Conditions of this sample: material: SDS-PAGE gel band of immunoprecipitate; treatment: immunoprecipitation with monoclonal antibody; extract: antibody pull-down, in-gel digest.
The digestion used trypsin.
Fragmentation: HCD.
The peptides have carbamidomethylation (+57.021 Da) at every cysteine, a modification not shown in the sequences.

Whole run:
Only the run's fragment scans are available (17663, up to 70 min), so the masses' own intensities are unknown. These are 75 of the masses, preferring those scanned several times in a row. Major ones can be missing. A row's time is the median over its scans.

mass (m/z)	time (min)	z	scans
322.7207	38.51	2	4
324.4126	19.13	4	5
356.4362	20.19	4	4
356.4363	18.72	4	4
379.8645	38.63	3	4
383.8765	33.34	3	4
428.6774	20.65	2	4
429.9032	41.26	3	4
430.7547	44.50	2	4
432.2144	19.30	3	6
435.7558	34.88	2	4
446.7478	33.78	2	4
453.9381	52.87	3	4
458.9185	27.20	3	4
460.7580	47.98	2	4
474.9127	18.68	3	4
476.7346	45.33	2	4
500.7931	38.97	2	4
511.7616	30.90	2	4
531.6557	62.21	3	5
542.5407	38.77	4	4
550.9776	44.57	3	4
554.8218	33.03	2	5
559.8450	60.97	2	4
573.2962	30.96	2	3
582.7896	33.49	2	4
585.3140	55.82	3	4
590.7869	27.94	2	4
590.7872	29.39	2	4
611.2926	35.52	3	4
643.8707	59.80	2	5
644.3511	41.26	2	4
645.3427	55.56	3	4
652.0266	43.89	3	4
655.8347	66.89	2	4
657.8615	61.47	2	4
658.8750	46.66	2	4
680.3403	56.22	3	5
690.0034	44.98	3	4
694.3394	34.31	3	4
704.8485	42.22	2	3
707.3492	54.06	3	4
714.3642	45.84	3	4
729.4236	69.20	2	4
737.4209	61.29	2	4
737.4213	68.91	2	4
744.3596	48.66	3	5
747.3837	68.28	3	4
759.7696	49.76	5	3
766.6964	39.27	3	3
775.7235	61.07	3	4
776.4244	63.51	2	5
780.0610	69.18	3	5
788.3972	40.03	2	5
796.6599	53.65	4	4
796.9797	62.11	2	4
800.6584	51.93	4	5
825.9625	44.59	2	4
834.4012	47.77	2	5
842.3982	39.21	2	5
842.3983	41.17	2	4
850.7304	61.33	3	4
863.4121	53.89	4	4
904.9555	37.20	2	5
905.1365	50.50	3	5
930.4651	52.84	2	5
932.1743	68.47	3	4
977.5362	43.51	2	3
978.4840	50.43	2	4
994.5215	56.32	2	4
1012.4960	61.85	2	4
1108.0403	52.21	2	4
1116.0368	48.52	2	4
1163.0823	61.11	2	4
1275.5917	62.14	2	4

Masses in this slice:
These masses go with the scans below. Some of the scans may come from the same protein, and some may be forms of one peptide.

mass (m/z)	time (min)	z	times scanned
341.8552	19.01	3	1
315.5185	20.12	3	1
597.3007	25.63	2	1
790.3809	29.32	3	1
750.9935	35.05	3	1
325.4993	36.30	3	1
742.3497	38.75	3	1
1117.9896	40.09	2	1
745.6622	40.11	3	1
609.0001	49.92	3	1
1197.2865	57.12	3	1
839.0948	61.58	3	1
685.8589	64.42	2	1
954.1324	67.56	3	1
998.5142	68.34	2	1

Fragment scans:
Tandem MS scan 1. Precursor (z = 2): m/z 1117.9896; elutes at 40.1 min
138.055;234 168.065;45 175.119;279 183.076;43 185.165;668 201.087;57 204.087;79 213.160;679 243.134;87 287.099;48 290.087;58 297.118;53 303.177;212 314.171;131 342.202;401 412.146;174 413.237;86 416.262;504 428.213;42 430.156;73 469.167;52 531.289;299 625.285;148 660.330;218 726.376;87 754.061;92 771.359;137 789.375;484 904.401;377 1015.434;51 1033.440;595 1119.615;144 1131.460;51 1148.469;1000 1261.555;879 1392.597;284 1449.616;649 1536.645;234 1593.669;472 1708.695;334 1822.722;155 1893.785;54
Peptide candidates:
- VLEANDGSGMLDEDEEDLQR - 99%
Annotated peaks:
m/z 175.119: y1
m/z 303.177: y2
m/z 416.262: y3
m/z 531.289: y4
m/z 660.330: y5
m/z 789.375: y6
m/z 904.401: y7
m/z 1033.440: y8
m/z 1148.469: y9
m/z 1261.555: y10
m/z 1392.597: y11
m/z 1449.616: y12
m/z 1536.645: y13
m/z 1593.669: y14
m/z 1708.695: y15
m/z 1893.785: y17
m/z 213.160: b2
m/z 342.202: b3
m/z 413.237: b4
m/z 771.359: y6-H2O
m/z 1015.434: y8-H2O
m/z 625.285: b6-NH3
m/z 185.165: a2
m/z 183.076: EA-H2O internal
m/z 201.087: EA internal
m/z 243.134: LE internal
m/z 287.099: NDG internal
m/z 314.171: LEA internal
m/z 428.213: LEAN internal
m/z 430.156: EAND internal

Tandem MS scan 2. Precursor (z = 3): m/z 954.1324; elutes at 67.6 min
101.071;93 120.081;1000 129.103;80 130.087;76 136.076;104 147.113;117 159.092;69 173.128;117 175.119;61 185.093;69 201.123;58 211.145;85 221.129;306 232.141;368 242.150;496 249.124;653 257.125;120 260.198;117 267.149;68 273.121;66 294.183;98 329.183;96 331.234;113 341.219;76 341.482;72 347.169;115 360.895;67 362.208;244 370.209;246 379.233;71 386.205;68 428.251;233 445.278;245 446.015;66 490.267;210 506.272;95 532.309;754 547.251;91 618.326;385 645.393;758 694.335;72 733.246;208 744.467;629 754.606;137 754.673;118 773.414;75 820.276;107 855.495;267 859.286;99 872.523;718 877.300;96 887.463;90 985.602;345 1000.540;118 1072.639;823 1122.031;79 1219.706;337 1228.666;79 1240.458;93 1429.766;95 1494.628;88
Peptide candidates:
- TFLQQPSGNM[Oxidation]DDSGFFSIQVISNALK - 99%
Annotated peaks:
m/z 147.113: y1
m/z 260.198: y2
m/z 331.234: y3
m/z 445.278: y4
m/z 532.309: y5
m/z 645.393: y6
m/z 744.467: y7
m/z 872.523: y8
m/z 985.602: y9
m/z 1072.639: y10
m/z 1219.706: y11
m/z 1122.031: y21(2+)
m/z 249.124: b2
m/z 362.208: b3
m/z 490.267: b4
m/z 618.326: b5
m/z 1494.628: b14
m/z 129.103: y1-H2O
m/z 130.087: y1-NH3
m/z 428.251: y4-NH3
m/z 855.495: y8-NH3
m/z 221.129: a2
m/z 173.128: SI-CO internal
m/z 185.093: PS internal
m/z 201.123: SI internal
m/z 242.150: LQ internal
m/z 257.125: QQ internal
m/z 273.121: SNA internal
m/z 329.183: SIQ internal
m/z 341.219: IQV internal
m/z 370.209: LQQ internal
m/z 386.205: ISNA internal
m/z 101.071: immonium Q
m/z 120.081: immonium F

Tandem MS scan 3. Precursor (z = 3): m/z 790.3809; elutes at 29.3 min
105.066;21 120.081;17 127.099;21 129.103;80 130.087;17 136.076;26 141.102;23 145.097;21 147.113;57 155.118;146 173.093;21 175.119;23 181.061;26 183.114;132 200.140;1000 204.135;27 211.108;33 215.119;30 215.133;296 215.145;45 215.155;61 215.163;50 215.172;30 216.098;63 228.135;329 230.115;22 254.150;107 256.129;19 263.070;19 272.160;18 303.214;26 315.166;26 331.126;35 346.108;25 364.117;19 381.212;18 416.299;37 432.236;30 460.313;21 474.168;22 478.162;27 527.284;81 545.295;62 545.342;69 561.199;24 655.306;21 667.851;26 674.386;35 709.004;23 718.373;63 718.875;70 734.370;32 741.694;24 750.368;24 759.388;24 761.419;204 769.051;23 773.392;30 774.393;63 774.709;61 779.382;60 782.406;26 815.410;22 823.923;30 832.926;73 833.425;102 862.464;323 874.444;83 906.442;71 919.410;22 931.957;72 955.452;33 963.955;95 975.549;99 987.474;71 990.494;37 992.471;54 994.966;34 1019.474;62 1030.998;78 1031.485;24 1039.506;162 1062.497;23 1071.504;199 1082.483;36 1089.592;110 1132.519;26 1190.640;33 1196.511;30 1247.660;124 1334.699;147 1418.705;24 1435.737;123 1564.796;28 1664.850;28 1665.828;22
Peptide candidates:
- NISQDM[Oxidation]TQTSGTNLTSEELRK - 99%
Annotated peaks:
m/z 147.113: y1
m/z 303.214: y2
m/z 416.299: y3
m/z 545.342: y4
m/z 674.386: y5
m/z 761.419: y6
m/z 381.212: y6(2+)
m/z 862.464: y7
m/z 975.549: y8
m/z 1089.592: y9
m/z 545.295: y9(2+)
m/z 1190.640: y10
m/z 1247.660: y11
m/z 1334.699: y12
m/z 667.851: y12(2+)
m/z 1435.737: y13
m/z 718.373: y13(2+)
m/z 782.406: y14(2+)
m/z 1664.850: y15
m/z 832.926: y15(2+)
m/z 906.442: y16(2+)
m/z 963.955: y17(2+)
m/z 1071.504: y19(2+)
m/z 228.135: b2
m/z 315.166: b3
m/z 129.103: y1-H2O
m/z 130.087: y1-NH3
m/z 1418.705: y13-NH3
m/z 773.392: y14-H2O(2+)
m/z 823.923: y15-H2O(2+)
m/z 874.444: y16-CH4SO(2+)
m/z 931.957: y17-CH4SO(2+)
m/z 955.452: y17-NH3(2+)
m/z 1019.474: y18-NH3(2+)
m/z 1039.506: y19-CH4SO(2+)
m/z 1062.497: y19-H2O(2+)
m/z 211.108: b2-NH3
m/z 200.140: a2
m/z 769.051: p-CH4SO(3+)
m/z 216.098: SQ internal
m/z 230.115: TQ internal
m/z 263.070: DM[Oxidation] internal
m/z 331.126: SQD internal
m/z 346.108: DM[Oxidation]T-H2O internal
m/z 364.117: DM[Oxidation]T internal
m/z 478.162: SQDM[Oxidation] internal
m/z 718.875: y13(2+) 13C
m/z 833.425: y15(2+) 13C

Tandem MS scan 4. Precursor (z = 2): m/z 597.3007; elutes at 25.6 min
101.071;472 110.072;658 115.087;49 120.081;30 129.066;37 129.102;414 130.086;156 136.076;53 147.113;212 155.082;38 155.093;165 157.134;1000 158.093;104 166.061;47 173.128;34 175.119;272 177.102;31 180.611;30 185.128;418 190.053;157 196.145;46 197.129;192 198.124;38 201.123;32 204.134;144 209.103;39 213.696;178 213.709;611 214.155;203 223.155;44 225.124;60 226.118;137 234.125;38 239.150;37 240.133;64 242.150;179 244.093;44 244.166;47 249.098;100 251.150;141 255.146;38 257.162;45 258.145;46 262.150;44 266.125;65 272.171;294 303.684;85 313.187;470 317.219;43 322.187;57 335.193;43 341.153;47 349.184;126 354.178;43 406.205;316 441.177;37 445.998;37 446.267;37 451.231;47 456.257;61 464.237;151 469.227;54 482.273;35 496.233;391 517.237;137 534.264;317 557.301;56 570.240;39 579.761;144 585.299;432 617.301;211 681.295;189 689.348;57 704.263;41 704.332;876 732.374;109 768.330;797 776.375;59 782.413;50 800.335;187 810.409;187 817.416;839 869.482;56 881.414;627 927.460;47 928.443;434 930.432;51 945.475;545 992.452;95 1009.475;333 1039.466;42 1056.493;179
Peptide candidates:
- AIQLSM[Oxidation]QGSSR - 99%
Annotated peaks:
m/z 175.119: y1
m/z 262.150: y2
m/z 349.184: y3
m/z 406.205: y4
m/z 534.264: y5
m/z 681.295: y6
m/z 341.153: y6(2+)
m/z 768.330: y7
m/z 881.414: y8
m/z 1009.475: y9
m/z 185.128: b2
m/z 313.187: b3
m/z 158.093: y1-NH3
m/z 517.237: y5-NH3
m/z 617.301: y6-CH4SO
m/z 704.332: y7-CH4SO
m/z 817.416: y8-CH4SO
m/z 945.475: y9-CH4SO
m/z 992.452: y9-NH3
m/z 496.233: y9-H2O(2+)
m/z 157.134: a2
m/z 101.071: immonium Q

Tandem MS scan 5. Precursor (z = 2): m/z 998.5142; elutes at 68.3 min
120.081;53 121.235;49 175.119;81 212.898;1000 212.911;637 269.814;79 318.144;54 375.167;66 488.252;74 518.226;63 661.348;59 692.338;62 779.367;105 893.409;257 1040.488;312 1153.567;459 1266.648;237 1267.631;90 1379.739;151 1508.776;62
Peptide candidates:
- VW[Dioxidation]GLELILFNSPEYQR - 90%
Annotated peaks:
m/z 175.119: y1
m/z 692.338: y5
m/z 779.367: y6
m/z 893.409: y7
m/z 1040.488: y8
m/z 1153.567: y9
m/z 1266.648: y10
m/z 1379.739: y11
m/z 1508.776: y12
m/z 318.144: b2
m/z 375.167: b3
m/z 488.252: b4
m/z 518.226: W[Dioxidation]GLE internal
m/z 120.081: immonium F

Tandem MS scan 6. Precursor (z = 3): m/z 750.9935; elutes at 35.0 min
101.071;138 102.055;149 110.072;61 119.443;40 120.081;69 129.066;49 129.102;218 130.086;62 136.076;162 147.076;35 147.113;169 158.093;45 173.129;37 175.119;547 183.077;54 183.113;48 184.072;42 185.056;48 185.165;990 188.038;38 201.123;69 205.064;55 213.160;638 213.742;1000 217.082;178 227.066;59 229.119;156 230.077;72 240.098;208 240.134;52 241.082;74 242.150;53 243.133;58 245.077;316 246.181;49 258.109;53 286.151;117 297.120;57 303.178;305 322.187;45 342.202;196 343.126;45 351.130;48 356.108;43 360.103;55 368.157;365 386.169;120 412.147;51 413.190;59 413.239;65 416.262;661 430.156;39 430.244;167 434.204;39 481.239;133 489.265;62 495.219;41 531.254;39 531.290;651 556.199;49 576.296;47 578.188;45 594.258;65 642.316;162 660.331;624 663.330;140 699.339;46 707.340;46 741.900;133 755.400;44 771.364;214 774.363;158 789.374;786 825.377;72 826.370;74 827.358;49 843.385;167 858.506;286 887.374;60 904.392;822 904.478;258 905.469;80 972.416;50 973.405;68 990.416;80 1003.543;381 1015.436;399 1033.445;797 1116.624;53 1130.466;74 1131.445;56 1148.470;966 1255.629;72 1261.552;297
Compared with scan 1, the neutral mass is about 15.99 Da heavier. Recurring here: that scan's y3, y4, y5, y6, y7, y8, y9 and y10.
Peptide candidates:
- VLEANDGSGM[Oxidation]LDEDEEDLQR - 99%
Annotated peaks:
m/z 175.119: y1
m/z 303.178: y2
m/z 416.262: y3
m/z 531.290: y4
m/z 660.331: y5
m/z 789.374: y6
m/z 904.392: y7
m/z 1033.445: y8
m/z 1148.470: y9
m/z 1261.552: y10
m/z 213.160: b2
m/z 342.202: b3
m/z 413.239: b4
m/z 642.316: b6
m/z 843.385: b9
m/z 990.416: b10
m/z 158.093: y1-NH3
m/z 286.151: y2-NH3
m/z 771.364: y6-H2O
m/z 887.374: y7-NH3
m/z 1015.436: y8-H2O
m/z 1130.466: y9-H2O
m/z 1131.445: y9-NH3
m/z 825.377: b9-H2O
m/z 972.416: b10-H2O
m/z 185.165: a2
m/z 201.123: LD-CO internal
m/z 205.064: GM[Oxidation] internal
m/z 217.082: DE-CO internal
m/z 227.066: DE-H2O internal
m/z 229.119: LD internal
m/z 230.077: ND internal
m/z 242.150: LQ internal
m/z 243.133: LE internal
m/z 245.077: DE internal
m/z 360.103: DED internal
m/z 430.156: EAND internal
m/z 101.071: immonium Q
m/z 102.055: immonium E

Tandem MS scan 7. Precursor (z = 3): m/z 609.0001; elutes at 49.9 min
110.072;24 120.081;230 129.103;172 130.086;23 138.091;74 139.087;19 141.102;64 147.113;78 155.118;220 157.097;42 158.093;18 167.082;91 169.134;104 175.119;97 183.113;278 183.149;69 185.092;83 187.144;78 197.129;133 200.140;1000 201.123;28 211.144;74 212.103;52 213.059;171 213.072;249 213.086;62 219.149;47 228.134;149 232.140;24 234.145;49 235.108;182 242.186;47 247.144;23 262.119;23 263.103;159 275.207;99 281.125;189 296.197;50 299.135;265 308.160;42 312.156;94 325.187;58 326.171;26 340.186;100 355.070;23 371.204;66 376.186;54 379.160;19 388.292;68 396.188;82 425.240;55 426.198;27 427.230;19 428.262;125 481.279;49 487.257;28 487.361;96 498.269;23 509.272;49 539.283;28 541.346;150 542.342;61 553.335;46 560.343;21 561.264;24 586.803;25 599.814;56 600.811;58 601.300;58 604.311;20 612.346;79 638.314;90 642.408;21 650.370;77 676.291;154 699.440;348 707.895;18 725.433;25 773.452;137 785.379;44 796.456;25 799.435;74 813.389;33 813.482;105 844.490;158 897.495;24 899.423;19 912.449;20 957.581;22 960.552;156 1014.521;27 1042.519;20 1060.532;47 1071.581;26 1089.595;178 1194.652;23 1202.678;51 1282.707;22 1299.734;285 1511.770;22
Peptide candidates:
- NLPSNPLEFNPDVLKK - 99%
Annotated peaks:
m/z 147.113: y1
m/z 275.207: y2
m/z 388.292: y3
m/z 487.361: y4
m/z 699.440: y6
m/z 813.482: y7
m/z 960.552: y8
m/z 1089.595: y9
m/z 1202.678: y10
m/z 1299.734: y11
m/z 650.370: y11(2+)
m/z 799.435: y14(2+)
m/z 228.134: b2
m/z 325.187: b3
m/z 129.103: y1-H2O
m/z 130.086: y1-NH3
m/z 796.456: y7-NH3
m/z 1071.581: y9-H2O
m/z 1282.707: y11-NH3
m/z 308.160: b3-NH3
m/z 200.140: a2
m/z 281.125: PSN-H2O internal
m/z 299.135: PSN internal
m/z 312.156: PDV internal
m/z 340.186: PLE internal
m/z 396.188: PSNP internal
m/z 425.240: PDVL internal
m/z 426.198: NPDV internal
m/z 487.257: PLEF internal
m/z 509.272: PSNPL internal
m/z 553.335: PDVLK internal
m/z 601.300: PLEFN internal
m/z 638.314: PSNPLE internal
m/z 120.081: immonium F

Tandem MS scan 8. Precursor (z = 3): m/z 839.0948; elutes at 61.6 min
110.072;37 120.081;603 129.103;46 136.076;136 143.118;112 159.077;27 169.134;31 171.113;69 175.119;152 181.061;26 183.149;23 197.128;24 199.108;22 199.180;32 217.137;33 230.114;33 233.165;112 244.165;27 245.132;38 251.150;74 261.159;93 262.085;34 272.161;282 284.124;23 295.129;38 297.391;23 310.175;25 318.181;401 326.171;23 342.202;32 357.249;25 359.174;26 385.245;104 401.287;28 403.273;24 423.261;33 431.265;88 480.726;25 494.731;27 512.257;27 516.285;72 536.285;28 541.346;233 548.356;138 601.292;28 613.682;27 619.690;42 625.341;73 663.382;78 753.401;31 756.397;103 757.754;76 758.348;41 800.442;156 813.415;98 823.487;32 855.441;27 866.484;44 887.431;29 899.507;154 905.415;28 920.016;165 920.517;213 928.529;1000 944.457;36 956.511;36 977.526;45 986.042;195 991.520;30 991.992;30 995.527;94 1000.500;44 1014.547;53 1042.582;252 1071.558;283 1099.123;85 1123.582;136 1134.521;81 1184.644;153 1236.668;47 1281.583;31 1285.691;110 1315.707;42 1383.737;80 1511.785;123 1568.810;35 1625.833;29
Peptide candidates:
- TGILMLNM[Oxidation]GGPETLGDVHDFLLR - 99%
Annotated peaks:
m/z 175.119: y1
m/z 401.287: y3
m/z 548.356: y4
m/z 663.382: y5
m/z 800.442: y6
m/z 899.507: y7
m/z 1071.558: y9
m/z 536.285: y9(2+)
m/z 1184.644: y10
m/z 1285.691: y11
m/z 1511.785: y13
m/z 756.397: y13(2+)
m/z 1568.810: y14
m/z 1625.833: y15
m/z 813.415: y15(2+)
m/z 1000.500: y18(2+)
m/z 159.077: b2
m/z 272.161: b3
m/z 385.245: b4
m/z 516.285: b5
m/z 991.992: y18-NH3(2+)
m/z 244.165: a3
m/z 357.249: a4
m/z 262.085: M[Oxidation]GG internal
m/z 284.124: GPE internal
m/z 359.174: MLN internal
m/z 110.072: immonium H
m/z 120.081: immonium F

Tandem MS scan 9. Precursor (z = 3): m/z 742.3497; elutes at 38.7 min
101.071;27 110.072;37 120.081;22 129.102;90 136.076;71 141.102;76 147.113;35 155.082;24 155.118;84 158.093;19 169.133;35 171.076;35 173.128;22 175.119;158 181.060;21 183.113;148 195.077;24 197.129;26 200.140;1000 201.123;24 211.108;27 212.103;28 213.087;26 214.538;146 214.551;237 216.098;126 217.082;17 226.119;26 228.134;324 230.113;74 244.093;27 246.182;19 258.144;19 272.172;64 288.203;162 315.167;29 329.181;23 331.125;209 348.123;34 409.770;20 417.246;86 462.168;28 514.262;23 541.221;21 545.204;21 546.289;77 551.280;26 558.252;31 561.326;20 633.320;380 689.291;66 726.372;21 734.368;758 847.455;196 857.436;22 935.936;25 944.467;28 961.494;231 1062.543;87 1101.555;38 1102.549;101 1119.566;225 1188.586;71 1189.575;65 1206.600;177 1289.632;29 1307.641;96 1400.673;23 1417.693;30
Peptide candidates:
- NISQDMTQTSGTNLTSEELR - 99%
Annotated peaks:
m/z 175.119: y1
m/z 288.203: y2
m/z 417.246: y3
m/z 546.289: y4
m/z 633.320: y5
m/z 734.368: y6
m/z 847.455: y7
m/z 961.494: y8
m/z 1062.543: y9
m/z 1119.566: y10
m/z 1206.600: y11
m/z 1307.641: y12
m/z 228.134: b2
m/z 315.167: b3
m/z 558.252: b5
m/z 689.291: b6
m/z 158.093: y1-NH3
m/z 944.467: y8-NH3
m/z 1101.555: y10-H2O
m/z 551.280: y10-H2O(2+)
m/z 1188.586: y11-H2O
m/z 1189.575: y11-NH3
m/z 1289.632: y12-H2O
m/z 1417.693: y13-H2O
m/z 211.108: b2-NH3
m/z 541.221: b5-NH3
m/z 200.140: a2
m/z 173.128: IS-CO internal
m/z 183.113: IS-H2O internal
m/z 201.123: IS internal
m/z 212.103: TQ-H2O internal
m/z 216.098: SQ internal
m/z 217.082: SE internal
m/z 230.113: TQ internal
m/z 244.093: QD internal
m/z 329.181: ISQ internal
m/z 331.125: SQD internal
m/z 348.123: DMT internal
m/z 462.168: SQDM internal
m/z 101.071: immonium Q

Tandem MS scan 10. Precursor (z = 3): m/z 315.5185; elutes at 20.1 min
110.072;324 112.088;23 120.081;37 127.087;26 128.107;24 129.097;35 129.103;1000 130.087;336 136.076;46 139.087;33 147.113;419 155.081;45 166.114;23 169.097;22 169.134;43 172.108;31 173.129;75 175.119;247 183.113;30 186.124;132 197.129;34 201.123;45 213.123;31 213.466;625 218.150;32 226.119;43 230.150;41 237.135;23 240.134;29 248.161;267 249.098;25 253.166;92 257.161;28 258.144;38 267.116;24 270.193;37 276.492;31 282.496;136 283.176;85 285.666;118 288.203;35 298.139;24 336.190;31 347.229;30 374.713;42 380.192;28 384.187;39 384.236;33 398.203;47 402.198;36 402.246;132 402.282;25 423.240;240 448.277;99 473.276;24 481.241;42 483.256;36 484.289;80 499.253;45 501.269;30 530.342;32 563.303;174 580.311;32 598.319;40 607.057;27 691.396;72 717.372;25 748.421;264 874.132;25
Peptide candidates:
- VPGKDTVTK - 99%
Annotated peaks:
m/z 147.113: y1
m/z 248.161: y2
m/z 347.229: y3
m/z 448.277: y4
m/z 563.303: y5
m/z 691.396: y6
m/z 748.421: y7
m/z 374.713: y7(2+)
m/z 423.240: y8(2+)
m/z 282.496: y8(3+)
m/z 197.129: b2
m/z 598.319: b6
m/z 129.103: y1-H2O
m/z 130.087: y1-NH3
m/z 230.150: y2-H2O
m/z 183.113: b4-NH3(2+)
m/z 240.134: b5-H2O(2+)
m/z 580.311: b6-H2O
m/z 169.134: a2
m/z 283.176: PGK internal
m/z 398.203: PGKD internal
m/z 402.198: GKDT internal
m/z 499.253: PGKDT internal

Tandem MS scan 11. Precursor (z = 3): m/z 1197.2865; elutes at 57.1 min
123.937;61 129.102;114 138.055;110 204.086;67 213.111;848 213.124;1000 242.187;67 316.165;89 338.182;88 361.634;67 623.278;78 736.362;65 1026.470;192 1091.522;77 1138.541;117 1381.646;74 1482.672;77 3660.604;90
Peptide candidates:
- LKPAFIKPYGTVTAANSSFLTDGASAMLIM[Oxidation]AEEK selected as M+1 - 60%
Annotated peaks:
m/z 623.278: y5
m/z 736.362: y6
m/z 1138.541: y10
m/z 1381.646: y13
m/z 1482.672: y14
m/z 242.187: b2
m/z 129.102: y1-H2O

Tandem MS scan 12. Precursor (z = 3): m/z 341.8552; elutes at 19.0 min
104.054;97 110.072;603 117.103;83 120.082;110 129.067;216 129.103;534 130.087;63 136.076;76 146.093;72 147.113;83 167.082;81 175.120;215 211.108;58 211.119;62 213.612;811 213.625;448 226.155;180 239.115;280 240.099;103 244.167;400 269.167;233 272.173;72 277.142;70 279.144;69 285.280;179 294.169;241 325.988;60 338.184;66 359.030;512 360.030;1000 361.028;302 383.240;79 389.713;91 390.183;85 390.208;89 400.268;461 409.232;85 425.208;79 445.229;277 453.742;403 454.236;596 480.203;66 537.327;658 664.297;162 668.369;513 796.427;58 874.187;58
Peptide candidates:
- VQQMHRPK - 95%
Annotated peaks:
m/z 147.113: y1
m/z 244.167: y2
m/z 400.268: y3
m/z 537.327: y4
m/z 269.167: y4(2+)
m/z 668.369: y5
m/z 796.427: y6
m/z 129.103: y1-H2O
m/z 130.087: y1-NH3
m/z 226.155: y2-H2O
m/z 383.240: y3-NH3
m/z 390.208: y6-NH3(2+)
m/z 454.236: y7-NH3(2+)
m/z 211.108: b2-NH3
m/z 338.184: b3-H2O
m/z 425.208: MHR internal
m/z 104.054: immonium M
m/z 110.072: immonium H

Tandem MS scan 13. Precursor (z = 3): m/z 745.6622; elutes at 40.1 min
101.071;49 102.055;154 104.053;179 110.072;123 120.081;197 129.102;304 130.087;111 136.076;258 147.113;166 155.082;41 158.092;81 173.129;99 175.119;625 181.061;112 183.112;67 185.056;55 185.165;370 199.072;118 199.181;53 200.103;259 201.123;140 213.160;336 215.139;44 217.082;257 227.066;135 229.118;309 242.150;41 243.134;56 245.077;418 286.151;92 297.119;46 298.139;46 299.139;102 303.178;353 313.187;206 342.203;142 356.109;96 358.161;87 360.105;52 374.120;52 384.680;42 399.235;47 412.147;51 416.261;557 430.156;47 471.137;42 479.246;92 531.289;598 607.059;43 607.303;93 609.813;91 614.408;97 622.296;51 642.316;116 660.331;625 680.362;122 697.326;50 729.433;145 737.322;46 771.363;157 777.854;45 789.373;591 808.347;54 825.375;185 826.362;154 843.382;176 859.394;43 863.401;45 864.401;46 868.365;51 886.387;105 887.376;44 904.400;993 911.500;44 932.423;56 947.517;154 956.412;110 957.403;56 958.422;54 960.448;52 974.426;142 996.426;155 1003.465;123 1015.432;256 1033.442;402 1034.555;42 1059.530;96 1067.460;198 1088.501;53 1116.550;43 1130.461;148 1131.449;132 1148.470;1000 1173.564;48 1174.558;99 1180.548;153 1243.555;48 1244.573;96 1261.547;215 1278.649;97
The same neutral mass as scan 1, at another charge and at about the same time. Recurring here: scan 1's y3, y4, y5, y6, y7, y8, y9 and y10.
Peptide candidates:
- VLEANDGSGMLDEDEEDLQR - 99%
Annotated peaks:
m/z 175.119: y1
m/z 303.178: y2
m/z 416.261: y3
m/z 531.289: y4
m/z 660.331: y5
m/z 789.373: y6
m/z 904.400: y7
m/z 1033.442: y8
m/z 1148.470: y9
m/z 1261.547: y10
m/z 213.160: b2
m/z 342.203: b3
m/z 642.316: b6
m/z 843.382: b9
m/z 974.426: b10
m/z 158.092: y1-NH3
m/z 286.151: y2-NH3
m/z 399.235: y3-NH3
m/z 771.363: y6-H2O
m/z 886.387: y7-H2O
m/z 887.376: y7-NH3
m/z 1015.432: y8-H2O
m/z 1130.461: y9-H2O
m/z 1131.449: y9-NH3
m/z 1243.555: y10-H2O
m/z 825.375: b9-H2O
m/z 826.362: b9-NH3
m/z 956.412: b10-H2O
m/z 957.403: b10-NH3
m/z 185.165: a2
m/z 201.123: LD-CO internal
m/z 215.139: LE-CO internal
m/z 217.082: DE-CO internal
m/z 227.066: DE-H2O internal
m/z 229.118: LD internal
m/z 242.150: LQ internal
m/z 243.134: LE internal
m/z 245.077: DE internal
m/z 356.109: EDE-H2O internal
m/z 358.161: LDE internal
m/z 360.105: DED internal
m/z 374.120: EDE internal
m/z 430.156: EAND internal
m/z 101.071: immonium Q
m/z 102.055: immonium E
m/z 104.053: immonium M

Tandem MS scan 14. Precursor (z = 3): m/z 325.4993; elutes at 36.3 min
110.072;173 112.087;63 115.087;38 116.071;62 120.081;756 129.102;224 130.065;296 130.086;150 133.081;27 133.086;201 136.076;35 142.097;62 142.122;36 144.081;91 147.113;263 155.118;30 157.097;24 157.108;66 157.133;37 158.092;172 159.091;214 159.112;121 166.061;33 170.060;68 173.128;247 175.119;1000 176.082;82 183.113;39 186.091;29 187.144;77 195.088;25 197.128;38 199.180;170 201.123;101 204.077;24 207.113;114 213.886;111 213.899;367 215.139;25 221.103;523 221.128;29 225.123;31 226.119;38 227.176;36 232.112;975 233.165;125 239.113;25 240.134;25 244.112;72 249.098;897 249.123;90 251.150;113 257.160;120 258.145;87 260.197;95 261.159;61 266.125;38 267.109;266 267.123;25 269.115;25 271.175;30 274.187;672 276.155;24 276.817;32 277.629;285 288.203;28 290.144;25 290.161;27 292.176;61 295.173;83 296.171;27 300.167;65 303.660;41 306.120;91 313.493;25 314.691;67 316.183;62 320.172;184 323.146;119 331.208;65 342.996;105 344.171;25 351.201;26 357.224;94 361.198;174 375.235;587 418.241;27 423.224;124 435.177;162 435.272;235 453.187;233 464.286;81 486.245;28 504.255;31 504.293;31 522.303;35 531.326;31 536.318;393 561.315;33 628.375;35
Peptide candidates:
- EHWFTVR - 99%
Annotated peaks:
m/z 175.119: y1
m/z 274.187: y2
m/z 375.235: y3
m/z 522.303: y4
m/z 423.224: y6(2+)
m/z 267.109: b2
m/z 453.187: b3
m/z 157.108: y1-H2O
m/z 158.092: y1-NH3
m/z 257.160: y2-NH3
m/z 357.224: y3-H2O
m/z 504.293: y4-H2O
m/z 249.098: b2-H2O
m/z 435.177: b3-H2O
m/z 239.113: a2
m/z 173.128: TV-CO internal
m/z 183.113: TV-H2O internal
m/z 201.123: TV internal
m/z 221.128: FT-CO internal
m/z 249.123: FT internal
m/z 110.072: immonium H
m/z 112.087: immonium R-NH3
m/z 120.081: immonium F
m/z 159.091: immonium W

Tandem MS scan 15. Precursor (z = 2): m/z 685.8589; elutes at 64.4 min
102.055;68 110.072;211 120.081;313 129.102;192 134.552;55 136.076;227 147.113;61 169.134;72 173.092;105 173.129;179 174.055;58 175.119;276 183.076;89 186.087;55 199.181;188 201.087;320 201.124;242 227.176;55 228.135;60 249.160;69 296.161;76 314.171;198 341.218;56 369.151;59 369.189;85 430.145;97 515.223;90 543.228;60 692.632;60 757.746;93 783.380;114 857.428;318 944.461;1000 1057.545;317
Peptide candidates:
- EALISGW[Dioxidation]LFFR - 85%
Annotated peaks:
m/z 175.119: y1
m/z 857.428: y6
m/z 944.461: y7
m/z 1057.545: y8
m/z 201.087: b2
m/z 314.171: b3
m/z 783.380: y5-NH3
m/z 183.076: b2-H2O
m/z 296.161: b3-H2O
m/z 102.055: a1
m/z 173.092: a2
m/z 173.129: IS-CO internal
m/z 199.181: LI-CO internal
m/z 201.124: IS internal
m/z 227.176: LI internal
m/z 120.081: immonium F

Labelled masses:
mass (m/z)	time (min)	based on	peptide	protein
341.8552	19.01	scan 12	VQQMHRPK	ATXN3
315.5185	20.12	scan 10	VPGKDTVTK	HADHB
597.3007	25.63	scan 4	AIQLSM[Oxidation]QGSSR	ATXN3
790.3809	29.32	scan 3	NISQDM[Oxidation]TQTSGTNLTSEELRK	ATXN3
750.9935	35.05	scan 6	VLEANDGSGM[Oxidation]LDEDEEDLQR	ATXN3
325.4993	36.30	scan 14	EHWFTVR	ATXN3
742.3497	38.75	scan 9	NISQDMTQTSGTNLTSEELR	ATXN3
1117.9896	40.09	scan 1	VLEANDGSGMLDEDEEDLQR	ATXN3
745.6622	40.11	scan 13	VLEANDGSGMLDEDEEDLQR	ATXN3
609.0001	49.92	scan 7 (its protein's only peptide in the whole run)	NLPSNPLEFNPDVLKK	ESYT2 (rests on one peptide)
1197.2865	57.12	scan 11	LKPAFIKPYGTVTAANSSFLTDGASAMLIM[Oxidation]AEEK selected as M+1 (uncertain)	HADHB, if the peptide is right
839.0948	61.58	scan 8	TGILMLNM[Oxidation]GGPETLGDVHDFLLR	FECH
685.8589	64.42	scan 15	EALISGW[Dioxidation]LFFR	ATP2A3
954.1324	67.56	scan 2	TFLQQPSGNM[Oxidation]DDSGFFSIQVISNALK	ATXN3
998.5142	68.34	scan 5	VW[Dioxidation]GLELILFNSPEYQR	ATXN3

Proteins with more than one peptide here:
- Scans 1, 2, 3, 4, 5, 6, 9, 12, 13 and 14: 8 peptides of Ataxin-3 (ATXN3, P54252, Homo sapiens). These scans cover residues 60-101, 118-124, 183-190, 212-231 and 252-283 of its 361 residues.